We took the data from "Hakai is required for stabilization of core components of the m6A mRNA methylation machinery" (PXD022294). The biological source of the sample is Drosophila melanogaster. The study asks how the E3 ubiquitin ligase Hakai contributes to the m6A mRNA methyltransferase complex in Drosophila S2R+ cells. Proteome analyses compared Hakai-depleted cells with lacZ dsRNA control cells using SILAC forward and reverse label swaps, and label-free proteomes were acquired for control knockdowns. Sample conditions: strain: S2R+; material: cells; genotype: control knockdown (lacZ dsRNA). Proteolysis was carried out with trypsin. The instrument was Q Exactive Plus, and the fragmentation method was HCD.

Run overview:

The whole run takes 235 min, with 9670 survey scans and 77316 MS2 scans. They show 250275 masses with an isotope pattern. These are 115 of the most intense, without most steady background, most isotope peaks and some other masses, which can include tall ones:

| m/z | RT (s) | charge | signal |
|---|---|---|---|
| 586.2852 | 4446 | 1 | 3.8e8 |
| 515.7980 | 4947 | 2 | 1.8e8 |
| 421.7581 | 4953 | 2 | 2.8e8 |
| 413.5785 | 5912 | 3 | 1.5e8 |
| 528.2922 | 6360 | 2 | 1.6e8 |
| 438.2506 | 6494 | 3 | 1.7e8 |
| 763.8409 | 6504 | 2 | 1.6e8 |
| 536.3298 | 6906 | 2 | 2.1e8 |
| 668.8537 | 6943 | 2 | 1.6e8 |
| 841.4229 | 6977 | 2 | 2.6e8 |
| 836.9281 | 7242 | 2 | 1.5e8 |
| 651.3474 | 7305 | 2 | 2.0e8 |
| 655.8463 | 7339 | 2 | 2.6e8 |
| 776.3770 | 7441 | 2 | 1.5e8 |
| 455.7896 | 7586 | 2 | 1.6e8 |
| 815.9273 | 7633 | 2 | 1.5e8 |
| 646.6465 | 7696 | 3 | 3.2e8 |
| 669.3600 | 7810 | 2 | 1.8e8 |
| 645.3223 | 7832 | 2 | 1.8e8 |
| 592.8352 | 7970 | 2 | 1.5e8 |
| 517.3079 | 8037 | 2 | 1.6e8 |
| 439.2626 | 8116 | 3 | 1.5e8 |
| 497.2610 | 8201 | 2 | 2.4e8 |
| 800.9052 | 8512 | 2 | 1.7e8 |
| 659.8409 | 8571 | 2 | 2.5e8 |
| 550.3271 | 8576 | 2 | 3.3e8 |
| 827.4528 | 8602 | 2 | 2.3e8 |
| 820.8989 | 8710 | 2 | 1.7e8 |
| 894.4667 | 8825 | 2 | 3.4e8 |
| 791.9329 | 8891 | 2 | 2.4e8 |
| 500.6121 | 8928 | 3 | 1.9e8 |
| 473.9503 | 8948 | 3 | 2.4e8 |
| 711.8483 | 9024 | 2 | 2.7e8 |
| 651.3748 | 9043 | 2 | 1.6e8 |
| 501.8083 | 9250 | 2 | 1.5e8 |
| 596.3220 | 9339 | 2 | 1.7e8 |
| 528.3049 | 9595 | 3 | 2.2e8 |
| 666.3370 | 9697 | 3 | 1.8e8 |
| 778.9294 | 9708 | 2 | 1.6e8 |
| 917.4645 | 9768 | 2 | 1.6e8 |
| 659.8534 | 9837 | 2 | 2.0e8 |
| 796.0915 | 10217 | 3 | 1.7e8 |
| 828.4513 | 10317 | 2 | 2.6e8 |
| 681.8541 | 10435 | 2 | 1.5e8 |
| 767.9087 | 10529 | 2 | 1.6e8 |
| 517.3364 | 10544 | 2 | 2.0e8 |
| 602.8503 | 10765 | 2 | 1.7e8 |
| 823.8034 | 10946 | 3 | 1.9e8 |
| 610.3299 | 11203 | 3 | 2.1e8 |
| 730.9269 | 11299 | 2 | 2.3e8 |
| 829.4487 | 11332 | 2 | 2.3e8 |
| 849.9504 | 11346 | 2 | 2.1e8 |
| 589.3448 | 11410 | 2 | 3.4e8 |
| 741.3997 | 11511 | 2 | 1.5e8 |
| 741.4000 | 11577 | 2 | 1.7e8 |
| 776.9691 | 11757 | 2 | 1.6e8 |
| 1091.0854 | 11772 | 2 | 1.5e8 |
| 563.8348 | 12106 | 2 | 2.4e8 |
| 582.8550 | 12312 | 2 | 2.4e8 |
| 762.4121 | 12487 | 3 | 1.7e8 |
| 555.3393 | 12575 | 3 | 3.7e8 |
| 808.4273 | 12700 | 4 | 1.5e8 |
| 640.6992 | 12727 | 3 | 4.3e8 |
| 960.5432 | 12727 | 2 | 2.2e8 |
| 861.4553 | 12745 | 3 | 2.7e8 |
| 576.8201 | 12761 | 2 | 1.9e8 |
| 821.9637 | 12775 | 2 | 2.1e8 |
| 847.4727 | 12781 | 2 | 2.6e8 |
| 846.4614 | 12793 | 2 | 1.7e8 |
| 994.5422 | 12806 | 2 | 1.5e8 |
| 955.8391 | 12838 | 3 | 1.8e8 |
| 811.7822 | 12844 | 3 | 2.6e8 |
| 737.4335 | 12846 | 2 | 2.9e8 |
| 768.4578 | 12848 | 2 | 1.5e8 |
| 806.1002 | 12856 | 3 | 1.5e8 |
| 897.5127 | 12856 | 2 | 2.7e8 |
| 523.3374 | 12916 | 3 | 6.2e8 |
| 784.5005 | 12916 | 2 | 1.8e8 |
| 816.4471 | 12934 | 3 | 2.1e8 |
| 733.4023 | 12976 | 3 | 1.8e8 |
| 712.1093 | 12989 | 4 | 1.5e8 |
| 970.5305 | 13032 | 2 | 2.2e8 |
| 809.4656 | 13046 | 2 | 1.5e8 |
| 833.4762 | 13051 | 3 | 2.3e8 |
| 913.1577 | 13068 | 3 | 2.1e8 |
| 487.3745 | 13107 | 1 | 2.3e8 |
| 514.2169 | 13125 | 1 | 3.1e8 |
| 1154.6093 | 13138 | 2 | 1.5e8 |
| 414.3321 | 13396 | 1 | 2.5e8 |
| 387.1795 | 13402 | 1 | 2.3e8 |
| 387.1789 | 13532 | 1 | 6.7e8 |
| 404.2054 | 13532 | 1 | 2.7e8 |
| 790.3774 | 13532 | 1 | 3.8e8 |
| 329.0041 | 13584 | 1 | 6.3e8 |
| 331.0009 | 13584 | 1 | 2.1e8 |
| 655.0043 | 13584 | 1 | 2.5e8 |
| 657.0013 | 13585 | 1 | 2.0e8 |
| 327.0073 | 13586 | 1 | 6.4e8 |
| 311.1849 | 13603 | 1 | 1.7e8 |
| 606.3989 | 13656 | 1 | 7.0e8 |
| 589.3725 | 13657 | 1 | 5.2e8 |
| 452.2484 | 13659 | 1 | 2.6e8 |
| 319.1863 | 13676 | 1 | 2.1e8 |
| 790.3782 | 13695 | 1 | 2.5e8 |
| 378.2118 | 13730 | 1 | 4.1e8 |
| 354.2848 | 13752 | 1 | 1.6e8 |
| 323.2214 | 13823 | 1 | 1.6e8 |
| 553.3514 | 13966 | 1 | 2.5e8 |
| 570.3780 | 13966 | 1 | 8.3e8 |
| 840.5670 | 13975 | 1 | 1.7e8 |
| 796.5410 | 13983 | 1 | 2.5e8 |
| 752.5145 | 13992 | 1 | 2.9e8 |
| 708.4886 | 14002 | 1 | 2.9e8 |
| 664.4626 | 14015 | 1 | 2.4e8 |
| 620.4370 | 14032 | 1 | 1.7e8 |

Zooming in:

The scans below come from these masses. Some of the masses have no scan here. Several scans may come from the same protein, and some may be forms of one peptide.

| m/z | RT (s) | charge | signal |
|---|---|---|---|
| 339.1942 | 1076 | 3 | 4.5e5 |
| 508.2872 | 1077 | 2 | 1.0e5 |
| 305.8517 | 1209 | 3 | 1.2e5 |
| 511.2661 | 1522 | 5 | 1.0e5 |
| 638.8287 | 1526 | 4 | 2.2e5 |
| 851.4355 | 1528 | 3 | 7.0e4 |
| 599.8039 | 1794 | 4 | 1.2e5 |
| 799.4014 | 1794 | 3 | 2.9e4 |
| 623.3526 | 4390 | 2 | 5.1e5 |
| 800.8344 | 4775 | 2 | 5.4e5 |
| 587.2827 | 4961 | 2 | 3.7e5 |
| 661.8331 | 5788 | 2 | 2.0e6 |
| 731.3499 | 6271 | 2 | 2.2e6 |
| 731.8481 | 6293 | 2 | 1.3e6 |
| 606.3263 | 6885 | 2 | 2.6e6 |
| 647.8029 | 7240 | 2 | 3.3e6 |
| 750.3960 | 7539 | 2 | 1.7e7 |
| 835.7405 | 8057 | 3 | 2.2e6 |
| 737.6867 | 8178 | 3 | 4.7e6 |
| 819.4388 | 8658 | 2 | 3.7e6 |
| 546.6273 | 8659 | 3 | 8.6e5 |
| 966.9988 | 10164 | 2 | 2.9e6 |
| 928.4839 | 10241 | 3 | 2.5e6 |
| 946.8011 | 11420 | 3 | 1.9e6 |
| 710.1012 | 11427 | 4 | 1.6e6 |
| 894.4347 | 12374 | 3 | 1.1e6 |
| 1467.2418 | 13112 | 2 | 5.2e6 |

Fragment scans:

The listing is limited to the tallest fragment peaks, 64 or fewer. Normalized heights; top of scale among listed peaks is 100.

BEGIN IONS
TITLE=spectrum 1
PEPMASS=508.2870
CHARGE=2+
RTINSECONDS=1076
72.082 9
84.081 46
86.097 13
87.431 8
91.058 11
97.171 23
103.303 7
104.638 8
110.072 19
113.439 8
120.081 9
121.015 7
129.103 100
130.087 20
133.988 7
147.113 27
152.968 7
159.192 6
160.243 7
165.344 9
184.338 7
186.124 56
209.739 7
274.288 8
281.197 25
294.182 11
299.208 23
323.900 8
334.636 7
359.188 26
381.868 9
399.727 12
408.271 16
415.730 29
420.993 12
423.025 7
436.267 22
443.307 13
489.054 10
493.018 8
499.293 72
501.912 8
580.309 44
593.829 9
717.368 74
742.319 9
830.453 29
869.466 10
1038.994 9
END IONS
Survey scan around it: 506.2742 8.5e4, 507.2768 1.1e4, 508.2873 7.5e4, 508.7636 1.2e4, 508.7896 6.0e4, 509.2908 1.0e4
Labelled peaks:
y1-H2O	129.10
y6	717.37
b2	186.12
imm. K-NH3	84.08
y5	580.31
y7	830.45
y7++	415.73
y1	147.11
y6++	359.19
b3-H2O	281.20
b3	299.21
b4	436.27
y1-NH3	130.09
imm. H	110.07
a4	408.27
imm. L/I	86.10
y2	294.18
b8	869.47
imm. F	120.08
Peptide: GKIHGTQFK
Chance of being right: 0.99
Source protein: Miles to go, isoform E (mtgo, B7YZW3)

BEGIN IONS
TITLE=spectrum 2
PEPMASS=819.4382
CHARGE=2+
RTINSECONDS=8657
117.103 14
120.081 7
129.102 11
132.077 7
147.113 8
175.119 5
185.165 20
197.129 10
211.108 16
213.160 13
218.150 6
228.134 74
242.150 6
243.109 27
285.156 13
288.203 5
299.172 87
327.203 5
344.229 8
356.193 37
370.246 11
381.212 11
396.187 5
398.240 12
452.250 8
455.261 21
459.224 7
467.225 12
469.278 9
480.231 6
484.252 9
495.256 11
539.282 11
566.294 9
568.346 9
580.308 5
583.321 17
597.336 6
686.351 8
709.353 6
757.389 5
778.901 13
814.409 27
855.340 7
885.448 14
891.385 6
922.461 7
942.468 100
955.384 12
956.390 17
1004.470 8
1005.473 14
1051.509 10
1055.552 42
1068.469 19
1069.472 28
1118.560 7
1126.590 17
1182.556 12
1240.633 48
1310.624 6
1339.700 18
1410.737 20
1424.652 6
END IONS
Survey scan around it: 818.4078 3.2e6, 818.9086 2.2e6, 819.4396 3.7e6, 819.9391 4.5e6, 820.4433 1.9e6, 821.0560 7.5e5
Labelled peaks:
y10	942.47
b3	299.17
b2	228.13
y13	1240.63
y11	1055.55
internal-AVNA	356.19
y8	814.41
y15	1410.74
y14	1339.70
y12	1126.59
b6	583.32
b2-NH3	211.11
y9	885.45
internal-AVN	285.16
b4	398.24
y3	381.21
y5	539.28
b5-NH3	495.26
a4	370.25
y1-H2O	129.10
b6-NH3	566.29
y6	686.35
y1	147.11
y4	452.25
imm. F	120.08
y2	218.15
internal-AIG	242.15
y7	757.39
Peptide: VQAVNAIGAGAFSAYAK
Chance of being right: 0.99
Source protein: Miles to go, isoform E (mtgo, B7YZW3)

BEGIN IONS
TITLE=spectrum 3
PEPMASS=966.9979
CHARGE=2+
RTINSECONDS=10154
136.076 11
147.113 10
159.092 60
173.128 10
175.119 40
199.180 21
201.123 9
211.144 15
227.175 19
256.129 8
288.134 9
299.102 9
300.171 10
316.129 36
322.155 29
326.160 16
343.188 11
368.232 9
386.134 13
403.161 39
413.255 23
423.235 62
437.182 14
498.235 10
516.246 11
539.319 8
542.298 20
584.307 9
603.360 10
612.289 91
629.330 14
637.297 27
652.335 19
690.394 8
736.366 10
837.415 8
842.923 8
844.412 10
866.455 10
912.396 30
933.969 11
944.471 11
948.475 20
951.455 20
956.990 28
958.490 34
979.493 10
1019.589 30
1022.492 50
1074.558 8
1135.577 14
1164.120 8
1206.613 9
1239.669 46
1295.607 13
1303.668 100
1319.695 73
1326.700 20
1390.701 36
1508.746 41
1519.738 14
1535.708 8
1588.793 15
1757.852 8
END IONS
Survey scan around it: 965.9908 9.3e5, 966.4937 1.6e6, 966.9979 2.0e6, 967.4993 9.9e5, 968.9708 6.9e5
Labelled peaks:
y12	1303.67
imm. W	159.09
y9	1022.49
y12-CH4SO	1239.67
y1	175.12
internal-WES	403.16
y13	1390.70
y9-CH4SO	958.49
y2	322.16
y5	637.30
b3	413.26
a2	199.18
y8	951.46
b4	542.30
y13-CH4SO	1326.70
y12++	652.34
b2	227.18
y14	1519.74
b5	629.33
y3	437.18
y10	1135.58
internal-IWES	516.25
y15-H2O++	844.41
y6	736.37
y11	1206.61
y7	837.42
internal-SPA	256.13
Peptide: IIWESPAIANTVTVDM[Oxidation]R selected as M+1
Chance of being right: 0.99
Source protein: Miles to go, isoform E (mtgo, B7YZW3)

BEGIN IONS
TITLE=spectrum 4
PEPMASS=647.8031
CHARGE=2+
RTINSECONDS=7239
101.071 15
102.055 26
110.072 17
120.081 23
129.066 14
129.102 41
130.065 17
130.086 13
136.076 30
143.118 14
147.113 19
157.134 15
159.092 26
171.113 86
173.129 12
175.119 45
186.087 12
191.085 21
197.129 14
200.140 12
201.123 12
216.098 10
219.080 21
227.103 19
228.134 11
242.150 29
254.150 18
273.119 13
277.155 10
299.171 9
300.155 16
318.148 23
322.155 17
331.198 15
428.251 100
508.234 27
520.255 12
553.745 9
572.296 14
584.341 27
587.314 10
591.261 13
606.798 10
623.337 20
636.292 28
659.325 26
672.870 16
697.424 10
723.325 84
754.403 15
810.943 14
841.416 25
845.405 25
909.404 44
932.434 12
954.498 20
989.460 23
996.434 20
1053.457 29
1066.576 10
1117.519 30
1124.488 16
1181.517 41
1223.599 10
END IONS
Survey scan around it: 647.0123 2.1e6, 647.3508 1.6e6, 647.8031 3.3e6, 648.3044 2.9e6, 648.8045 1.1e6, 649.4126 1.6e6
Labelled peaks:
b2	171.11
y5	723.33
y1	175.12
y6	909.40
y10	1181.52
y10-CH4SO	1117.52
y8	1053.46
b3	242.15
y4	636.29
y3	508.23
y5-CH4SO	659.33
imm. W	159.09
y6-CH4SO	845.41
y8-CH4SO	989.46
y7	996.43
y2	322.16
y9	1124.49
imm. Q	101.07
y4-CH4SO	572.30
a2	143.12
internal-GAGS	273.12
y10++	591.26
y7-CH4SO	932.43
internal-GAG	186.09
internal-AGS	216.10
y9-H2O++	553.75
b4	299.17
Peptide: IGAGSWSQWM[Oxidation]R
Chance of being right: 0.99
Source protein: Miles to go, isoform E (mtgo, B7YZW3)

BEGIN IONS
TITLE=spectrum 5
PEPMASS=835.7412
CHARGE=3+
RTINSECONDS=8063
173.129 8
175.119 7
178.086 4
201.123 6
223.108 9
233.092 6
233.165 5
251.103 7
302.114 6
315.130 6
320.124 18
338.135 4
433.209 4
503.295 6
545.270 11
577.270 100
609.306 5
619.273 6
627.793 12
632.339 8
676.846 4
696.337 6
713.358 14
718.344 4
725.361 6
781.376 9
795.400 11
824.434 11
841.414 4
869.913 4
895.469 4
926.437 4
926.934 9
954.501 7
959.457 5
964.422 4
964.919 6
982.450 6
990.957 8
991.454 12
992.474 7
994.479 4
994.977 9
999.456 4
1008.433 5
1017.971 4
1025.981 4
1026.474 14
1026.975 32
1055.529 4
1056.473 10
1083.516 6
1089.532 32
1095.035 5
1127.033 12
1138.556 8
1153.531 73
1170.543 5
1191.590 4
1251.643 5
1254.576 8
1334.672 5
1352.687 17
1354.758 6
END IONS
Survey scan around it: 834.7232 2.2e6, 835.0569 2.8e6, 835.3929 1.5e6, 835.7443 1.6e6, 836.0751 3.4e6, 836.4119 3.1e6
Labelled peaks:
y10++	577.27
y10	1153.53
y10-CH4SO	1089.53
b12	1352.69
y11++	627.79
b7	824.43
y6	795.40
y10-CH4SO++	545.27
y9	1056.47
b10	1138.56
y5	632.34
y11	1254.58
y9-CH4SO	992.47
y1	175.12
internal-AQD	315.13
b6	725.36
y4	503.30
b12-H2O	1334.67
b11	1251.64
b8	895.47
y8	999.46
b12++	676.85
Peptide: GKQTYFVAQDLTPGGM[Oxidation]YETQVR
Chance of being right: 0.99
Source protein: Miles to go, isoform E (mtgo, B7YZW3)
Probable second peptide in the scan: YSSIAENTLDTDHSTGISPAM[Oxidation]FK (3+, m/z 834.39): b2 251.10, b3 338.14, y5 609.31, y6 696.34, y11 1191.59

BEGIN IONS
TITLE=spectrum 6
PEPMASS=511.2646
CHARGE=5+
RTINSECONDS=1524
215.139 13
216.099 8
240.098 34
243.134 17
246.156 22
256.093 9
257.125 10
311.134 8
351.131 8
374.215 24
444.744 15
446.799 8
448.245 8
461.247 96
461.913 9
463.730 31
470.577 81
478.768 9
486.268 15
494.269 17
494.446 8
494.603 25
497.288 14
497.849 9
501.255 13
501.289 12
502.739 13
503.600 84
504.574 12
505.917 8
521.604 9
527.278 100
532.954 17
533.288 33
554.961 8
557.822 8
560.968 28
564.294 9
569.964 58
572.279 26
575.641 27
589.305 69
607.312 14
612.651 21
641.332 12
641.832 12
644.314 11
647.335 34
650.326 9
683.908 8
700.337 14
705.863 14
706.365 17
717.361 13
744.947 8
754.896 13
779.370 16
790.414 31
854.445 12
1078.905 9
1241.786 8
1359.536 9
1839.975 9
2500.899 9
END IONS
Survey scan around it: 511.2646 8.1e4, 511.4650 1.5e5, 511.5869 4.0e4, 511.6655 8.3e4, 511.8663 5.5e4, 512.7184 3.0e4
Labelled peaks:
b14+++	527.28
y4	461.25
b13+++	503.60
b12+++	470.58
y5	589.31
b15+++	569.96
b14++	790.41
y5-NH3	572.28
y3	374.22
y2	246.16
b16+++	612.65
b7++	444.74
y6-NH3	700.34
b13++	754.90
y6	717.36
b11++ M+1	641.83
b15++	854.45
b11++	641.33
internal-QQ	257.13
b10-NH3++	564.29
internal-QS	216.10
Peptide: RLPQQHQGQAHQVAQQQQSQAR
Chance of being right: 0.99
Source protein: Miles to go, isoform E (mtgo, B7YZW3)

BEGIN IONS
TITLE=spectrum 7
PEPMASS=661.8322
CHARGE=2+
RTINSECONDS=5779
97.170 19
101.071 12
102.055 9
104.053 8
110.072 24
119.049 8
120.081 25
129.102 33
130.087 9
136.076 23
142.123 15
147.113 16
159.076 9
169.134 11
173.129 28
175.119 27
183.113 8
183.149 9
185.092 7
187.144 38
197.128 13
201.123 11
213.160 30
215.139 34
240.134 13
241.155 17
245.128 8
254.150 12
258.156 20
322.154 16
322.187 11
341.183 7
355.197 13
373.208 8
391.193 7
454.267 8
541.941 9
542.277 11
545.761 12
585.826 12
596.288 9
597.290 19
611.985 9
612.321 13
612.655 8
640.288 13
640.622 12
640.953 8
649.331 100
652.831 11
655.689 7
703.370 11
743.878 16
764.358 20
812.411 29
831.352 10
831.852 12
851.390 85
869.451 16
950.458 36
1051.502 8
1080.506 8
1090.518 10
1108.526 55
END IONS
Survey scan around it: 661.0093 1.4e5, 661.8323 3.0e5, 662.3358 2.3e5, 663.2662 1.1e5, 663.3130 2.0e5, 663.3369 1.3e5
Labelled peaks:
y5	649.33
y7	851.39
y10	1108.53
a2	187.14
y8	950.46
b2	215.14
internal-TV-CO	173.13
y1	175.12
imm. F	120.08
y6	764.36
b2-H2O	197.13
b4-H2O	355.20
b3-H2O	254.15
y10-H2O++	545.76
internal-TV	201.12
p-H2O++	652.83
y2	322.19
y10-H2O	1090.52
y11-H2O++	596.29
imm. E	102.06
internal-TG	159.08
b4	373.21
internal-TV-H2O	183.11
b5-H2O	454.27
y9	1051.50
Peptide: LTGTVSDPTEFR
Chance of being right: 0.99
Source protein: Miles to go, isoform E (mtgo, B7YZW3)

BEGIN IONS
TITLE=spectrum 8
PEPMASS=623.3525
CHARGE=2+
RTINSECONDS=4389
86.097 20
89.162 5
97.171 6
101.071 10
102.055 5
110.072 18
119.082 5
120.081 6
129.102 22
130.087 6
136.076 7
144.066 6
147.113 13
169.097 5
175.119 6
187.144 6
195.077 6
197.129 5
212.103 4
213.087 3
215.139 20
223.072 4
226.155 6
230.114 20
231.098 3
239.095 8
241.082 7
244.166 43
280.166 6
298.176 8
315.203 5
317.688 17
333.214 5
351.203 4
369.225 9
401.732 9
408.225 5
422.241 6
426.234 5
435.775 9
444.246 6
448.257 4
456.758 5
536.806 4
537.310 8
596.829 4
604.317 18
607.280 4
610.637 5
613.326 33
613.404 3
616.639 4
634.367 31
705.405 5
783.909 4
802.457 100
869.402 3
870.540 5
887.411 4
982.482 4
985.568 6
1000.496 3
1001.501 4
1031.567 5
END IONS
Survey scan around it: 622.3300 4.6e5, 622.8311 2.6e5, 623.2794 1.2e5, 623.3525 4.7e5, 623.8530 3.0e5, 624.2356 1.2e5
Labelled peaks:
y8	802.46
y6	634.37
imm. L/I	86.10
internal-TQ	230.11
b2	215.14
y6++	317.69
imm. Q	101.07
y3	369.23
y8++	401.73
b3-H2O	298.18
y5	537.31
a2	187.14
b4	444.25
y1	175.12
y7	705.41
internal-PA	169.10
y10	1031.57
b4-H2O	426.23
b2-H2O	197.13
internal-TQ-H2O	212.10
Peptide: LTTQPAPPAPPR
Chance of being right: 0.99
Source protein: Miles to go, isoform E (mtgo, B7YZW3)

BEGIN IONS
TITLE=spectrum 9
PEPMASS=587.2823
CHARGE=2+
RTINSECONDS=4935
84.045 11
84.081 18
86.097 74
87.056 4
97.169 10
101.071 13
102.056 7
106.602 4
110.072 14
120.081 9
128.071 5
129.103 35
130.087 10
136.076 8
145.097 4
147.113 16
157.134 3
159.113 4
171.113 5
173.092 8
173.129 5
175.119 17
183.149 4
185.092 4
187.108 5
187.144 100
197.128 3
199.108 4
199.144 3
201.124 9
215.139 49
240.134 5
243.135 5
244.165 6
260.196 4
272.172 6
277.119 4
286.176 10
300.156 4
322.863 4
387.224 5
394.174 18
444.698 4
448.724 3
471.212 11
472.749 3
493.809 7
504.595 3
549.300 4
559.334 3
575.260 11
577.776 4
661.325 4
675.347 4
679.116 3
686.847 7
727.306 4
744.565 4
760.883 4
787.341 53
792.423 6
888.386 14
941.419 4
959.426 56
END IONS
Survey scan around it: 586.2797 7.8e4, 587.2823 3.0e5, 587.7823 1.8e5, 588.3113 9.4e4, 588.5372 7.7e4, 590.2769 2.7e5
Labelled peaks:
a2	187.14
imm. L/I	86.10
y8	959.43
y6	787.34
b2	215.14
y6++	394.17
y1	175.12
y7	888.39
y8-H2O++	471.21
y4	575.26
b3	286.18
internal-AT	173.09
b4	387.22
internal-TP-CO	171.11
internal-AT-CO	145.10
y7++	444.70
internal-TP	199.11
y8-H2O	941.42
b2-H2O	197.13
Peptide: TIATPDAC[Nethylmaleimide]TR
Chance of being right: 0.99
Source protein: Miles to go, isoform E (mtgo, B7YZW3)

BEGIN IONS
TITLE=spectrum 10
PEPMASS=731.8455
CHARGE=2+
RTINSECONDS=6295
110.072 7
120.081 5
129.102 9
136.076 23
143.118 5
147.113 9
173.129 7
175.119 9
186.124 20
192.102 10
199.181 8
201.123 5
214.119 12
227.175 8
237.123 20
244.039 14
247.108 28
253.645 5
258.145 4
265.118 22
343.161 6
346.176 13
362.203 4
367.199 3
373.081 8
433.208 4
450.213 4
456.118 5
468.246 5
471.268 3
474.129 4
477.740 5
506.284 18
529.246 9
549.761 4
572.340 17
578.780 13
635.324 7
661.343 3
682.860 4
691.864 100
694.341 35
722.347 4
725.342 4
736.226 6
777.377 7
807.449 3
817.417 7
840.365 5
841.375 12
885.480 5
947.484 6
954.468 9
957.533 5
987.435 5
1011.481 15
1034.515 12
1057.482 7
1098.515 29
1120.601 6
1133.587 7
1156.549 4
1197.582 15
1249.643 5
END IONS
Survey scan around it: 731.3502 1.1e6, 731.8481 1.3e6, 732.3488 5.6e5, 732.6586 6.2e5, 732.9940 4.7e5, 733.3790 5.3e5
Labelled peaks:
y6	694.34
y10	1098.52
b2-H2O	247.11
imm. Y	136.08
b2	265.12
a2	237.12
y9	1011.48
y11	1197.58
b3-H2O	346.18
y7	841.38
y10-CH4SO	1034.52
y8	954.47
y1-H2O	129.10
y1	147.11
y7-CH4SO	777.38
y11-CH4SO	1133.59
y9-CH4SO	947.48
y4	468.25
internal-SGL	258.15
p-H2O++	722.35
y10++	549.76
b4-H2O	433.21
y3	367.20
Peptide: YTVSGLM[Oxidation]PETGYK selected as M+1
Chance of being right: 0.90
Source protein: Miles to go, isoform E (mtgo, B7YZW3)

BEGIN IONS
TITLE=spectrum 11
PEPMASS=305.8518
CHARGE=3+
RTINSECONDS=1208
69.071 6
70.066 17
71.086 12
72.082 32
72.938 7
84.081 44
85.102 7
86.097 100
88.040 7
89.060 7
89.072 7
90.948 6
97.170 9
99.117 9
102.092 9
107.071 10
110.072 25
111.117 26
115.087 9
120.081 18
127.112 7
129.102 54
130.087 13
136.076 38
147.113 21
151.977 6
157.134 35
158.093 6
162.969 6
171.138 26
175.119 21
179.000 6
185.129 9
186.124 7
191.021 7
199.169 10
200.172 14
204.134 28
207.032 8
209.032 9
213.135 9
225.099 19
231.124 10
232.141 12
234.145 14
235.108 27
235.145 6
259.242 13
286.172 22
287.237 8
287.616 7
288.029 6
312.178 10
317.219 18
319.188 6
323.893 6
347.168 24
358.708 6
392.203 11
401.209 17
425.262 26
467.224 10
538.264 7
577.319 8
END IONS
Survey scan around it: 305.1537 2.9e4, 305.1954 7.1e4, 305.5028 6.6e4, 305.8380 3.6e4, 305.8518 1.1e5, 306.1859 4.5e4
Labelled peaks:
imm. L/I	86.10
y1-H2O	129.10
imm. K-NH3	84.08
imm. Y	136.08
imm. V	72.08
y2	204.13
imm. H	110.07
y1	147.11
y3	317.22
y1-NH3	130.09
y2-H2O	186.12
b3-H2O	319.19
y6++	358.71
Peptide: AKHYVIGK
Chance of being right: 0.99
Source protein: Miles to go, isoform E (mtgo, B7YZW3)

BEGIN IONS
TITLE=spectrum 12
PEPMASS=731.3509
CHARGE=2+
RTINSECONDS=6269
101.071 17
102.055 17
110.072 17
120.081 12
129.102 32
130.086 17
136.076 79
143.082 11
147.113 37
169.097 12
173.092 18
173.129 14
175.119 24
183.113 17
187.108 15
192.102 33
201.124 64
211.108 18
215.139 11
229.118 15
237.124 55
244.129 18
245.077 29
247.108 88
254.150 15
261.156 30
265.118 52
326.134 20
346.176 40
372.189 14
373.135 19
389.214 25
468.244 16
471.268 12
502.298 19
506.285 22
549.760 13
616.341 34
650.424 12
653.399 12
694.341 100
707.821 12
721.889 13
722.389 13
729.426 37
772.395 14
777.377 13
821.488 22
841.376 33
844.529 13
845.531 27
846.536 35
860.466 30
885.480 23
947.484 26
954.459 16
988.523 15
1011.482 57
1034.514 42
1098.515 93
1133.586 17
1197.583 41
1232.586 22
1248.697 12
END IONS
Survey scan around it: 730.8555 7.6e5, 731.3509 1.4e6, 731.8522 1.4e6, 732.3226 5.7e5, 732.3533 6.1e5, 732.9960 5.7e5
Labelled peaks:
y6	694.34
y10	1098.52
b2-H2O	247.11
imm. Y	136.08
internal-TV	201.12
y9	1011.48
a2	237.12
b2	265.12
y10-CH4SO	1034.51
y11	1197.58
b3-H2O	346.18
y1	147.11
y7	841.38
y1-H2O	129.10
y9-CH4SO	947.48
internal-VSG	244.13
y1-NH3	130.09
internal-TV-H2O	183.11
y11-CH4SO	1133.59
imm. E	102.06
y8	954.46
y4	468.24
internal-VS	187.11
internal-TV-CO	173.13
y7-CH4SO	777.38
y10++	549.76
internal-VS-H2O	169.10
Peptide: YTVSGLM[Oxidation]PETGYK
Chance of being right: 0.99
Source protein: Miles to go, isoform E (mtgo, B7YZW3)

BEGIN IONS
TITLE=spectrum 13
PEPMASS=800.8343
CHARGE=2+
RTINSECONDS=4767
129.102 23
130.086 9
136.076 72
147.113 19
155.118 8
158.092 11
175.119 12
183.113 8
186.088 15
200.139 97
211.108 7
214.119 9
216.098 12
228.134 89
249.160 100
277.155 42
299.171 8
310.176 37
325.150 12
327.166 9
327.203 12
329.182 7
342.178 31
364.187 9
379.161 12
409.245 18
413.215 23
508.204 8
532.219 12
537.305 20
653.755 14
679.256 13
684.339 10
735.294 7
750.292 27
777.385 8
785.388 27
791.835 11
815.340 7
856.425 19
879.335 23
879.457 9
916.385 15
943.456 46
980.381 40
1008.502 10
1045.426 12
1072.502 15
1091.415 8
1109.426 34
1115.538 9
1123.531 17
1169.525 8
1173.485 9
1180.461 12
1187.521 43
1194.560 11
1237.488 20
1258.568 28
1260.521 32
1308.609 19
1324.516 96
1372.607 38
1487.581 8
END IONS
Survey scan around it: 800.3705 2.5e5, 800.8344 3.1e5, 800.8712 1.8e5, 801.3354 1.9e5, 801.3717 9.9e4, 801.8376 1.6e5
Labelled peaks:
a2	249.16
y11	1324.52
imm. Y	136.08
b2	277.16
y7	980.38
y8	1109.43
y11-CH4SO	1260.52
y5	750.29
y6	879.34
y10	1237.49
y7-CH4SO	916.39
y11-H2O++	653.76
y4	679.26
y1	175.12
y8-CH4SO	1045.43
internal-YSGA	379.16
y9	1180.46
internal-SGA	216.10
y3	532.22
y1-NH3	158.09
p-H2O++	791.84
b3	364.19
y10-CH4SO	1173.49
y12	1487.58
y8-H2O	1091.42
y6-CH4SO	815.34
y12-H2O++	735.29
Peptide: IYSGAETEAM[Oxidation]C[Nethylmaleimide]ER
Chance of being right: 0.99
Source protein: Miles to go, isoform E (mtgo, B7YZW3)
Probable second peptide in the scan: NLNADESATM[Oxidation]GAVYK (2+, m/z 800.37): y1 147.11, b2 228.13, y2 310.18, b3 342.18, y3 409.25, b4 413.22, y5 537.31, y6 684.34, y7 785.39, y8 856.43, y9 943.46, y10 1072.50, y11 1187.52, y12 1258.57, y13 1372.61

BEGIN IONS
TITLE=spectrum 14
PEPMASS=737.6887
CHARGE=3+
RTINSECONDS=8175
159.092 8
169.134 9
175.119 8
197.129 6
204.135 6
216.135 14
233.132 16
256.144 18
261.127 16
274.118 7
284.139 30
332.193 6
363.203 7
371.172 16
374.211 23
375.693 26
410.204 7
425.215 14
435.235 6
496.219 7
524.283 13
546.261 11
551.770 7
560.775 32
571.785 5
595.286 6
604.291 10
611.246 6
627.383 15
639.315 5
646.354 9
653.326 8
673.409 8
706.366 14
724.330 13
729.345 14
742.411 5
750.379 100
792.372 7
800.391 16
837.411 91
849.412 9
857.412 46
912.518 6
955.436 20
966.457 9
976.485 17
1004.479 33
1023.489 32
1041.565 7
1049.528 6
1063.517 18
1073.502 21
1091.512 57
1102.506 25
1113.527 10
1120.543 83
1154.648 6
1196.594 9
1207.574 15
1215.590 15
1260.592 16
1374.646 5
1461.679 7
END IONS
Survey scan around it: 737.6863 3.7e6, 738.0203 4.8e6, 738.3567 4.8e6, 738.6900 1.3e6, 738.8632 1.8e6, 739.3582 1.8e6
Labelled peaks:
y6	750.38
y7	837.41
y9	1120.54
b10	1091.51
b8	857.41
b9	1004.48
y8	1023.49
y9++	560.78
internal-PW	284.14
y6++	375.69
b10-H2O	1073.50
internal-PW-CO	256.14
a10	1063.52
a9	976.49
b7	800.39
internal-SPW	371.17
y10	1207.57
y3	425.22
y4	524.28
b10++	546.26
y10++	604.29
imm. W	159.09
y5	653.33
y1	175.12
y9-H2O++	551.77
internal-WS	274.12
b13	1461.68
y7-H2O++	410.20
y10-H2O++	595.29
b12	1374.65
Peptide: LRSENEAGFSPWSPEVSYR
Chance of being right: 0.99
Source protein: Miles to go, isoform E (mtgo, B7YZW3)

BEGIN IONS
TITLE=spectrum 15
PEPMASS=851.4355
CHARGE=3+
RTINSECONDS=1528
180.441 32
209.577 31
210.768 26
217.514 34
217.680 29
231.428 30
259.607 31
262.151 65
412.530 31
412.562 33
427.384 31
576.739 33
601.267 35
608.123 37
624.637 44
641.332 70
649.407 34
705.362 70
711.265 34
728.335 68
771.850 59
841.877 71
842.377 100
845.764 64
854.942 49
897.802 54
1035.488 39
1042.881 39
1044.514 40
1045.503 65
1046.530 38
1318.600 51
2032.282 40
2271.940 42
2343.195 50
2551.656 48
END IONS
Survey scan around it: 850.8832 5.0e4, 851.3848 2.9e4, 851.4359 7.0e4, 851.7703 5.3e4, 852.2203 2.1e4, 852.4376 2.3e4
Labelled peaks:
b11++	641.33
b12++	705.36
p-NH3+++	845.76
y9	1044.51
b18++	1046.53
Peptide: RLPQQHQGQAHQVAQQQQSQAR
Chance of being right: 0.60
Source protein: Miles to go, isoform E (mtgo, B7YZW3), if the peptide is right

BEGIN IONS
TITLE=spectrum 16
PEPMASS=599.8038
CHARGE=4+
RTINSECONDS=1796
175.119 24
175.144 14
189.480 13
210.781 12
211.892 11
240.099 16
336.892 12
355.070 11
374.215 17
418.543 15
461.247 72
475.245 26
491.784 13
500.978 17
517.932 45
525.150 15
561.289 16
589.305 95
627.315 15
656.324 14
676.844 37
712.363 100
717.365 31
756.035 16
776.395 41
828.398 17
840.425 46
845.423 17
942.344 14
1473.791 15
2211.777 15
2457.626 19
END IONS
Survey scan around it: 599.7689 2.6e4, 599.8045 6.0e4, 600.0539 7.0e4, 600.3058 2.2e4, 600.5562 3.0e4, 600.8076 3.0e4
Compared with scan 6, this peptide measures about 156.10 Da lighter. Shared peaks include scan 6's y3, y4, y5 and y6. Moved by the same mass, divided by the ion's charge: that scan's b12+++ to 418.54 (b11+++ here), b13++ to 676.84 (b12++ here), b14++ to 712.36 (b13++ here), b14+++ to 475.25 (b13+++ here), b15++ to 776.40 (b14++ here).
Labelled peaks:
b13++	712.36
y5	589.31
y4	461.25
b15++	840.43
b14+++	517.93
b14++	776.40
b12++	676.84
y6	717.37
b13+++	475.25
y1	175.12
y7	845.42
y7-NH3	828.40
y3	374.22
b11+++	418.54
b11++	627.32
Peptide: LPQQHQGQAHQVAQQQQSQAR
Chance of being right: 0.90
Source protein: Miles to go, isoform E (mtgo, B7YZW3)

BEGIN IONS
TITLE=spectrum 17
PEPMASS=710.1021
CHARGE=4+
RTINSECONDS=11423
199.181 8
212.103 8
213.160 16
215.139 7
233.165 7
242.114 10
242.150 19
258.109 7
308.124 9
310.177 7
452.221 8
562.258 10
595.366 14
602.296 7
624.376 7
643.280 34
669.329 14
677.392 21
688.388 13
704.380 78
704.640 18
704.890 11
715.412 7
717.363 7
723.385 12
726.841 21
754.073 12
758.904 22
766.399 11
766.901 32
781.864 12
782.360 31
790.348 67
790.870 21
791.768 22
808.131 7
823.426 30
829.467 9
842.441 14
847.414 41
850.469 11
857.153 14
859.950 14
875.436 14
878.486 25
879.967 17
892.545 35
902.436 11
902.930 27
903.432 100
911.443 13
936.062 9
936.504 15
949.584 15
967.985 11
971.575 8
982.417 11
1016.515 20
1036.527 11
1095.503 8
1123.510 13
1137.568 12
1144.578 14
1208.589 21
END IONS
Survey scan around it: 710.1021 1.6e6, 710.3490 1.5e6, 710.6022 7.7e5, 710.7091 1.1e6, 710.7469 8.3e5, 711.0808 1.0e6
Labelled peaks:
b8	903.43
b7	790.35
y15++	847.41
b6	643.28
y14-NH3++	782.36
y16-NH3++	902.93
y14++	790.87
y13++	726.84
b9	1016.52
internal-LQ	242.15
y7	842.44
y12++	669.33
b10	1144.58
a8	875.44
y16++	911.44
y14-H2O++	781.86
y10	1137.57
y16-H2O++	902.44
y9	1036.53
y17++	967.99
b8++	452.22
y2	310.18
Peptide: RAQDGDFLLQLQDAETGHGFLNTYK
Chance of being right: 0.99
Source protein: Miles to go, isoform E (mtgo, B7YZW3)

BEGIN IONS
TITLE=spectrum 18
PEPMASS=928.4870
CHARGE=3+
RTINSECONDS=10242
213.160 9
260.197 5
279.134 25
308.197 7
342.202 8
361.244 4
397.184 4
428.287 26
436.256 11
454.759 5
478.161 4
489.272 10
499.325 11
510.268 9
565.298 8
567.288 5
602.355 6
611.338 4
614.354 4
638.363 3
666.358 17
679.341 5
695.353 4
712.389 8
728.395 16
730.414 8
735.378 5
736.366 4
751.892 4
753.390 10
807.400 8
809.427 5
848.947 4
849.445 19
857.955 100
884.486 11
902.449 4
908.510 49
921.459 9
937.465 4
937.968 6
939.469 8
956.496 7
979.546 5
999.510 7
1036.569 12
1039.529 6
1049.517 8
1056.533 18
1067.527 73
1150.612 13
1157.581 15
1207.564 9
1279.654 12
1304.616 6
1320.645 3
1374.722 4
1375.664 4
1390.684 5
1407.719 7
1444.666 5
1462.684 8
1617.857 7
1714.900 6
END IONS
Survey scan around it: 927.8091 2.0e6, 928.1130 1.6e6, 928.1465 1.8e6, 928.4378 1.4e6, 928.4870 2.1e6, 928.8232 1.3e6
Labelled peaks:
y16++	857.96
b10	1067.53
y8	908.51
y16-NH3++	849.45
b7	666.36
y11	1150.61
y12	1279.65
y10	1036.57
internal-QPPL	436.26
b8	753.39
b9-H2O	921.46
b5	510.27
b15-H2O++	807.40
y6	712.39
b10-H2O	1049.52
internal-PPLQE	565.30
b9	939.47
y15	1617.86
internal-PPL	308.20
y13	1407.72
y16	1714.90
a10	1039.53
b18++ M+1	937.97
b6	567.29
y9	979.55
b8-H2O	735.38
internal-PPLQEN	679.34
y2	260.20
y8++	454.76
y13-NH3	1390.68
y15++	809.43
y16-H2O++	848.95
b13	1374.72
y5	611.34
b4	397.18
b14++	751.89
y3	361.24
b18++	937.47
a7	638.36
Peptide: SATHLGVSWQPPLQENGAPVTSYTLK selected as M+2
Chance of being right: 0.90
Source protein: Miles to go, isoform E (mtgo, B7YZW3)

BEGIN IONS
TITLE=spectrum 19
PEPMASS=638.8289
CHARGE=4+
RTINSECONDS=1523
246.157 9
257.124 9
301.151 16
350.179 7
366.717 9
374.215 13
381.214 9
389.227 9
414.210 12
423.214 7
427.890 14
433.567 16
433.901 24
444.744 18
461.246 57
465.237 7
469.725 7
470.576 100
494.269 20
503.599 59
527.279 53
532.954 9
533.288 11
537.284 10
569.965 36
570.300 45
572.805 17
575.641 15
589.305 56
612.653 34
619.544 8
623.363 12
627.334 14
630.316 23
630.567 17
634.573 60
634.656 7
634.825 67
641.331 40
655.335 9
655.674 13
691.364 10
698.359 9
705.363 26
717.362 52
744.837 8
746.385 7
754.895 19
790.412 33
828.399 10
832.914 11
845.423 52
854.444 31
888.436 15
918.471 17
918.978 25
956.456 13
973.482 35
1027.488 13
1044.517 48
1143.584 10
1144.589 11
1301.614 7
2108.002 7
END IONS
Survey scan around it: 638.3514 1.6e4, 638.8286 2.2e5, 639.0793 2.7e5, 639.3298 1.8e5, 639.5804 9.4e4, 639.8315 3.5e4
The same neutral mass as scan 6, at another charge and at about the same time. Shared peaks include scan 6's b15++, b15+++, b16+++, y2, y3, y4, y5 and y6.
Labelled peaks:
b12+++	470.58
p-NH3++++ M+1	634.83
p-NH3++++	634.57
b13+++	503.60
y4	461.25
y5	589.31
b14+++	527.28
y6	717.36
y7	845.42
y9	1044.52
b15+++ M+1	570.30
b11++	641.33
b15+++	569.97
y8	973.48
b16+++	612.65
b14++	790.41
b15++	854.44
b12++	705.36
b16++ M+1	918.98
b13++	754.90
b7++	444.74
b16++	918.47
b10++	572.81
y16-NH3++	888.44
b11+++	427.89
y9-NH3	1027.49
b17+++ M+1	655.67
y3	374.22
y8-NH3	956.46
b5	623.36
y7-H2O++	414.21
b10	1144.59
y15++	832.91
y10	1143.58
b9++	537.28
y7-NH3	828.40
b17+++	655.34
y2	246.16
internal-QQ	257.12
y7++	423.21
y6-H2O++	350.18
b13-NH3++	746.39
Peptide: RLPQQHQGQAHQVAQQQQSQAR
Chance of being right: 0.99
Source protein: Miles to go, isoform E (mtgo, B7YZW3)

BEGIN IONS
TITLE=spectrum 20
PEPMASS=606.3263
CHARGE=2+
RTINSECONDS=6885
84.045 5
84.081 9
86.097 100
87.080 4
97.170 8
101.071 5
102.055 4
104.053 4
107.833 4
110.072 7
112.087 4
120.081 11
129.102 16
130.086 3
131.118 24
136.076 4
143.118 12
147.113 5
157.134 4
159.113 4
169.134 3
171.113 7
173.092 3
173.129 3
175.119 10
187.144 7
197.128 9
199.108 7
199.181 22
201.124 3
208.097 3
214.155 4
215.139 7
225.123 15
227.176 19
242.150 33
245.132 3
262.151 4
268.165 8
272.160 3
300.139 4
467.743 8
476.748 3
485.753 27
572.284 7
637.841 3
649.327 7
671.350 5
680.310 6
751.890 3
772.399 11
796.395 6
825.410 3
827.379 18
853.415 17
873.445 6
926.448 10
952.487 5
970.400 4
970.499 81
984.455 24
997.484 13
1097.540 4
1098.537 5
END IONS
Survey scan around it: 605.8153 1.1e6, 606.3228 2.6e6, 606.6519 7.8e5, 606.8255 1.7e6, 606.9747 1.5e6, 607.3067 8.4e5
Labelled peaks:
imm. L/I	86.10
y8	970.50
b2	242.15
y8++	485.75
b2-NH3	225.12
y6	772.40
imm. F	120.08
y1	175.12
internal-PT-CO	171.11
internal-PT	199.11
y4	572.28
y7	873.45
imm. Q	101.07
y5	671.35
imm. Q-NH3	84.05
y8-H2O	952.49
a2	214.16
imm. R-NH3	112.09
imm. Y	136.08
y8-H2O++	476.75
internal-TV-CO	173.13
internal-TV	201.12
Peptide: LQPTTVYSFR
Chance of being right: 0.98
Source protein: Miles to go, isoform E (mtgo, B7YZW3)
Probable second peptide in the scan: ILMGFSTQASR (2+, m/z 605.82): b2 227.18, y2 262.15, y6 649.33, y7 796.40, y8 853.42, y9 984.46, y10 1097.54

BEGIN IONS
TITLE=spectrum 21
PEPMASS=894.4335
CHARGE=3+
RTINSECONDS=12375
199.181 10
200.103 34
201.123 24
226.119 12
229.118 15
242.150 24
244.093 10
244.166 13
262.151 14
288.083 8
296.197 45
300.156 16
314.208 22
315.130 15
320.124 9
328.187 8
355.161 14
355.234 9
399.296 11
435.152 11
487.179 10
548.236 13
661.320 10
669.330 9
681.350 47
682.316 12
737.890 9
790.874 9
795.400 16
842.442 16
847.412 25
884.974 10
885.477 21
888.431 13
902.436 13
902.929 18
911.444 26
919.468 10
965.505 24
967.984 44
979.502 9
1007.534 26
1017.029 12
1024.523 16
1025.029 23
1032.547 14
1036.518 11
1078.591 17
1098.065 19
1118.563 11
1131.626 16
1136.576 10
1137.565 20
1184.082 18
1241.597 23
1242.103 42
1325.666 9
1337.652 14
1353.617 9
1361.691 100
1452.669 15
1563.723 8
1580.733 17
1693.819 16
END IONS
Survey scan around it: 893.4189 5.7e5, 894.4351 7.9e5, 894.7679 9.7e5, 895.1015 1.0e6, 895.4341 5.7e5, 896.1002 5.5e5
Relative to scan 17, the neutral mass is about 156.10 Da lighter. Shared peaks include that scan's y7, y9, y10, y12++, y14++, y15++, y16++ and y17++. Moved by the same mass: scan 17's b6 to 487.18 (b5 here).
Labelled peaks:
y17++	967.98
y22++ M+1	1242.10
b2	200.10
y16++	911.44
y15++	847.41
y18++ M+1	1025.03
y22++	1241.60
y10	1137.57
y19++	1098.07
y21++	1184.08
y16-NH3++	902.93
y14	1580.73
y18++	1024.52
y7	842.44
y15	1693.82
b3	315.13
y13	1452.67
y12	1337.65
y16-H2O++	902.44
p-H2O+++	888.43
y9	1036.52
internal-DGDF	435.15
b5	487.18
y14++	790.87
y8	979.50
internal-GDF	320.12
y12++	669.33
internal-LLQ	355.23
internal-DGD	288.08
y14-NH3	1563.72
Peptide: AQDGDFLLQLQDAETGHGFLNTYK
Chance of being right: 0.99
Source protein: Miles to go, isoform E (mtgo, B7YZW3)

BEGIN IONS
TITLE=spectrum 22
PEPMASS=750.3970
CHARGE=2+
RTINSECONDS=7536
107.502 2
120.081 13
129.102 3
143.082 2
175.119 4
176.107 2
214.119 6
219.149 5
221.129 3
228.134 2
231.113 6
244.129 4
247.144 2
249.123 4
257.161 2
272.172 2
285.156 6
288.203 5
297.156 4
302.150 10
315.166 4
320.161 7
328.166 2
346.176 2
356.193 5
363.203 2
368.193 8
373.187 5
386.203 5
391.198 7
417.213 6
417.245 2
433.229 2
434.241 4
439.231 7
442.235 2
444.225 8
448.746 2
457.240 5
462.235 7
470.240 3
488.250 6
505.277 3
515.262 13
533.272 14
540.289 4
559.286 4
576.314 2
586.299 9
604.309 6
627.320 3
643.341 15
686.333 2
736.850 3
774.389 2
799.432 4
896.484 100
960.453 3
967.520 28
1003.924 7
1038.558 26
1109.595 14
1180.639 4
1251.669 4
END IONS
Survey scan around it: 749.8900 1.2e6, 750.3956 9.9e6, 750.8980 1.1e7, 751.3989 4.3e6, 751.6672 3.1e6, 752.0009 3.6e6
Labelled peaks:
y8	896.48
y9	967.52
y10	1038.56
y5	643.34
y11	1109.60
b6	533.27
imm. F	120.08
b6-H2O	515.26
b3-H2O	302.15
b7-H2O	586.30
b5-H2O	444.23
b4	391.20
b3	320.16
b5	462.24
b7	604.31
b2-H2O	231.11
internal-AAAA	285.16
internal-AAA	214.12
b4-H2O	373.19
y2	288.20
internal-TAA	244.13
internal-AAPG	297.16
b2	249.12
y7	799.43
a5	434.24
y1	175.12
y12	1180.64
internal-TAAA	315.17
y13	1251.67
a2	221.13
a6	505.28
internal-AA	143.08
a4	363.20
y8++	448.75
a7	576.31
y3	417.25
Peptide: FTAAAAAPGVPEELR
Chance of being right: 0.99
Source protein: Miles to go, isoform E (mtgo, B7YZW3)

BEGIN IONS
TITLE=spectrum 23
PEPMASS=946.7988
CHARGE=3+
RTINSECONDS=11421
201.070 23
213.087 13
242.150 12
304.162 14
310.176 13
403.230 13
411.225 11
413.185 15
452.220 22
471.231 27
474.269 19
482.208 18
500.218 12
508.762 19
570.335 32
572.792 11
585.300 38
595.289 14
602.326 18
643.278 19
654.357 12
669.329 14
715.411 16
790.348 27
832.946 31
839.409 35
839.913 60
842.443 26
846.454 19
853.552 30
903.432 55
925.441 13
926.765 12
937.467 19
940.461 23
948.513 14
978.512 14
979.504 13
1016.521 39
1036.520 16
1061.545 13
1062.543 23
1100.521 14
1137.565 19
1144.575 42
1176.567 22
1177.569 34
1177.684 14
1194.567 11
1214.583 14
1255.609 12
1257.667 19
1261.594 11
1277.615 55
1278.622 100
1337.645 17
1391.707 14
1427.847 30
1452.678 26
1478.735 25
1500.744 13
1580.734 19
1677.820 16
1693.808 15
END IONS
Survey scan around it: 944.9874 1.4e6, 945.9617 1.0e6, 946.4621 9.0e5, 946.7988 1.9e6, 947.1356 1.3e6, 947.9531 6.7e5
Labelled peaks:
b8	903.43
b10	1144.58
b9	1016.52
b4	471.23
b7	790.35
y7	842.44
y13	1452.68
p-H2O+++	940.46
b8++	452.22
b6	643.28
y10	1137.57
b9++	508.76
y14	1580.73
b11	1257.67
y12	1337.65
y9	1036.52
y15	1693.81
y12++	669.33
b20++	1100.52
y2	310.18
y8	979.50
b13	1500.74
b23-H2O++	1255.61
b10++	572.79
y3	411.23
Peptide: RAQDGDFLLQLQDAETGHGFLNTYK selected as M+1
Chance of being right: 0.99
Source protein: Miles to go, isoform E (mtgo, B7YZW3)

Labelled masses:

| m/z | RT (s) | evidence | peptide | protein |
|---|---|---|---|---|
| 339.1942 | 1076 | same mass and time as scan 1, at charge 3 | GKIHGTQFK | mtgo |
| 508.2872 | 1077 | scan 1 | GKIHGTQFK | mtgo |
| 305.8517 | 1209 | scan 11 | AKHYVIGK | mtgo |
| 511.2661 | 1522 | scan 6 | RLPQQHQGQAHQVAQQQQSQAR | mtgo |
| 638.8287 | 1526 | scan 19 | RLPQQHQGQAHQVAQQQQSQAR | mtgo |
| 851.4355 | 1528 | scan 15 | RLPQQHQGQAHQVAQQQQSQAR (uncertain) | mtgo, if the peptide is right |
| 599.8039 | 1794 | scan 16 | LPQQHQGQAHQVAQQQQSQAR | mtgo |
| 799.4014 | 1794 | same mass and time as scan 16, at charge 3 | LPQQHQGQAHQVAQQQQSQAR | mtgo |
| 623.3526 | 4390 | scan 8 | LTTQPAPPAPPR | mtgo |
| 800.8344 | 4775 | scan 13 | IYSGAETEAM[Oxidation]C[Nethylmaleimide]ER | mtgo |
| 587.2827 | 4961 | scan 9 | TIATPDAC[Nethylmaleimide]TR | mtgo |
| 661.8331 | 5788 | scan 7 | LTGTVSDPTEFR | mtgo |
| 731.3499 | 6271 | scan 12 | YTVSGLM[Oxidation]PETGYK | mtgo |
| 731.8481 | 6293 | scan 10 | YTVSGLM[Oxidation]PETGYK selected as M+1 | mtgo |
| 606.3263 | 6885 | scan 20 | LQPTTVYSFR | mtgo |
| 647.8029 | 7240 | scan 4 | IGAGSWSQWM[Oxidation]R | mtgo |
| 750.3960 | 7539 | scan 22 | FTAAAAAPGVPEELR | mtgo |
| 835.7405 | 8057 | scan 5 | GKQTYFVAQDLTPGGM[Oxidation]YETQVR | mtgo |
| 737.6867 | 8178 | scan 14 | LRSENEAGFSPWSPEVSYR | mtgo |
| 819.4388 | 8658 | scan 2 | VQAVNAIGAGAFSAYAK | mtgo |
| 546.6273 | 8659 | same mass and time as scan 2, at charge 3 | VQAVNAIGAGAFSAYAK | mtgo |
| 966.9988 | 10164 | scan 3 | IIWESPAIANTVTVDM[Oxidation]R selected as M+1 | mtgo |
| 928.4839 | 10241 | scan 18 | SATHLGVSWQPPLQENGAPVTSYTLK selected as M+2 | mtgo |
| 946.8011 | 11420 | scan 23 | RAQDGDFLLQLQDAETGHGFLNTYK selected as M+1 | mtgo |
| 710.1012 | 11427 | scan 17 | RAQDGDFLLQLQDAETGHGFLNTYK | mtgo |
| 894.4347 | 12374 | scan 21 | AQDGDFLLQLQDAETGHGFLNTYK | mtgo |
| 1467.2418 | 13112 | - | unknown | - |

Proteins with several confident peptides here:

- Scans 1, 2, 3, 4, 5, 6, 7, 8, 9, 10, 11, 12, 13, 14, 16, 17, 18, 19, 20, 21, 22 and 23: 19 peptides of Miles to go, isoform E (mtgo, B7YZW3). These scans cover residues 858-879, 947-963, 1013-1024, 1087-1104, 1152-1176, 1197-1215, 1231-1239, 1270-1282, 1371-1392, 1397-1422, 1427-1452, 1565-1587 and 1590-1618 of its 2064 residues. Scan 15 may belong here too.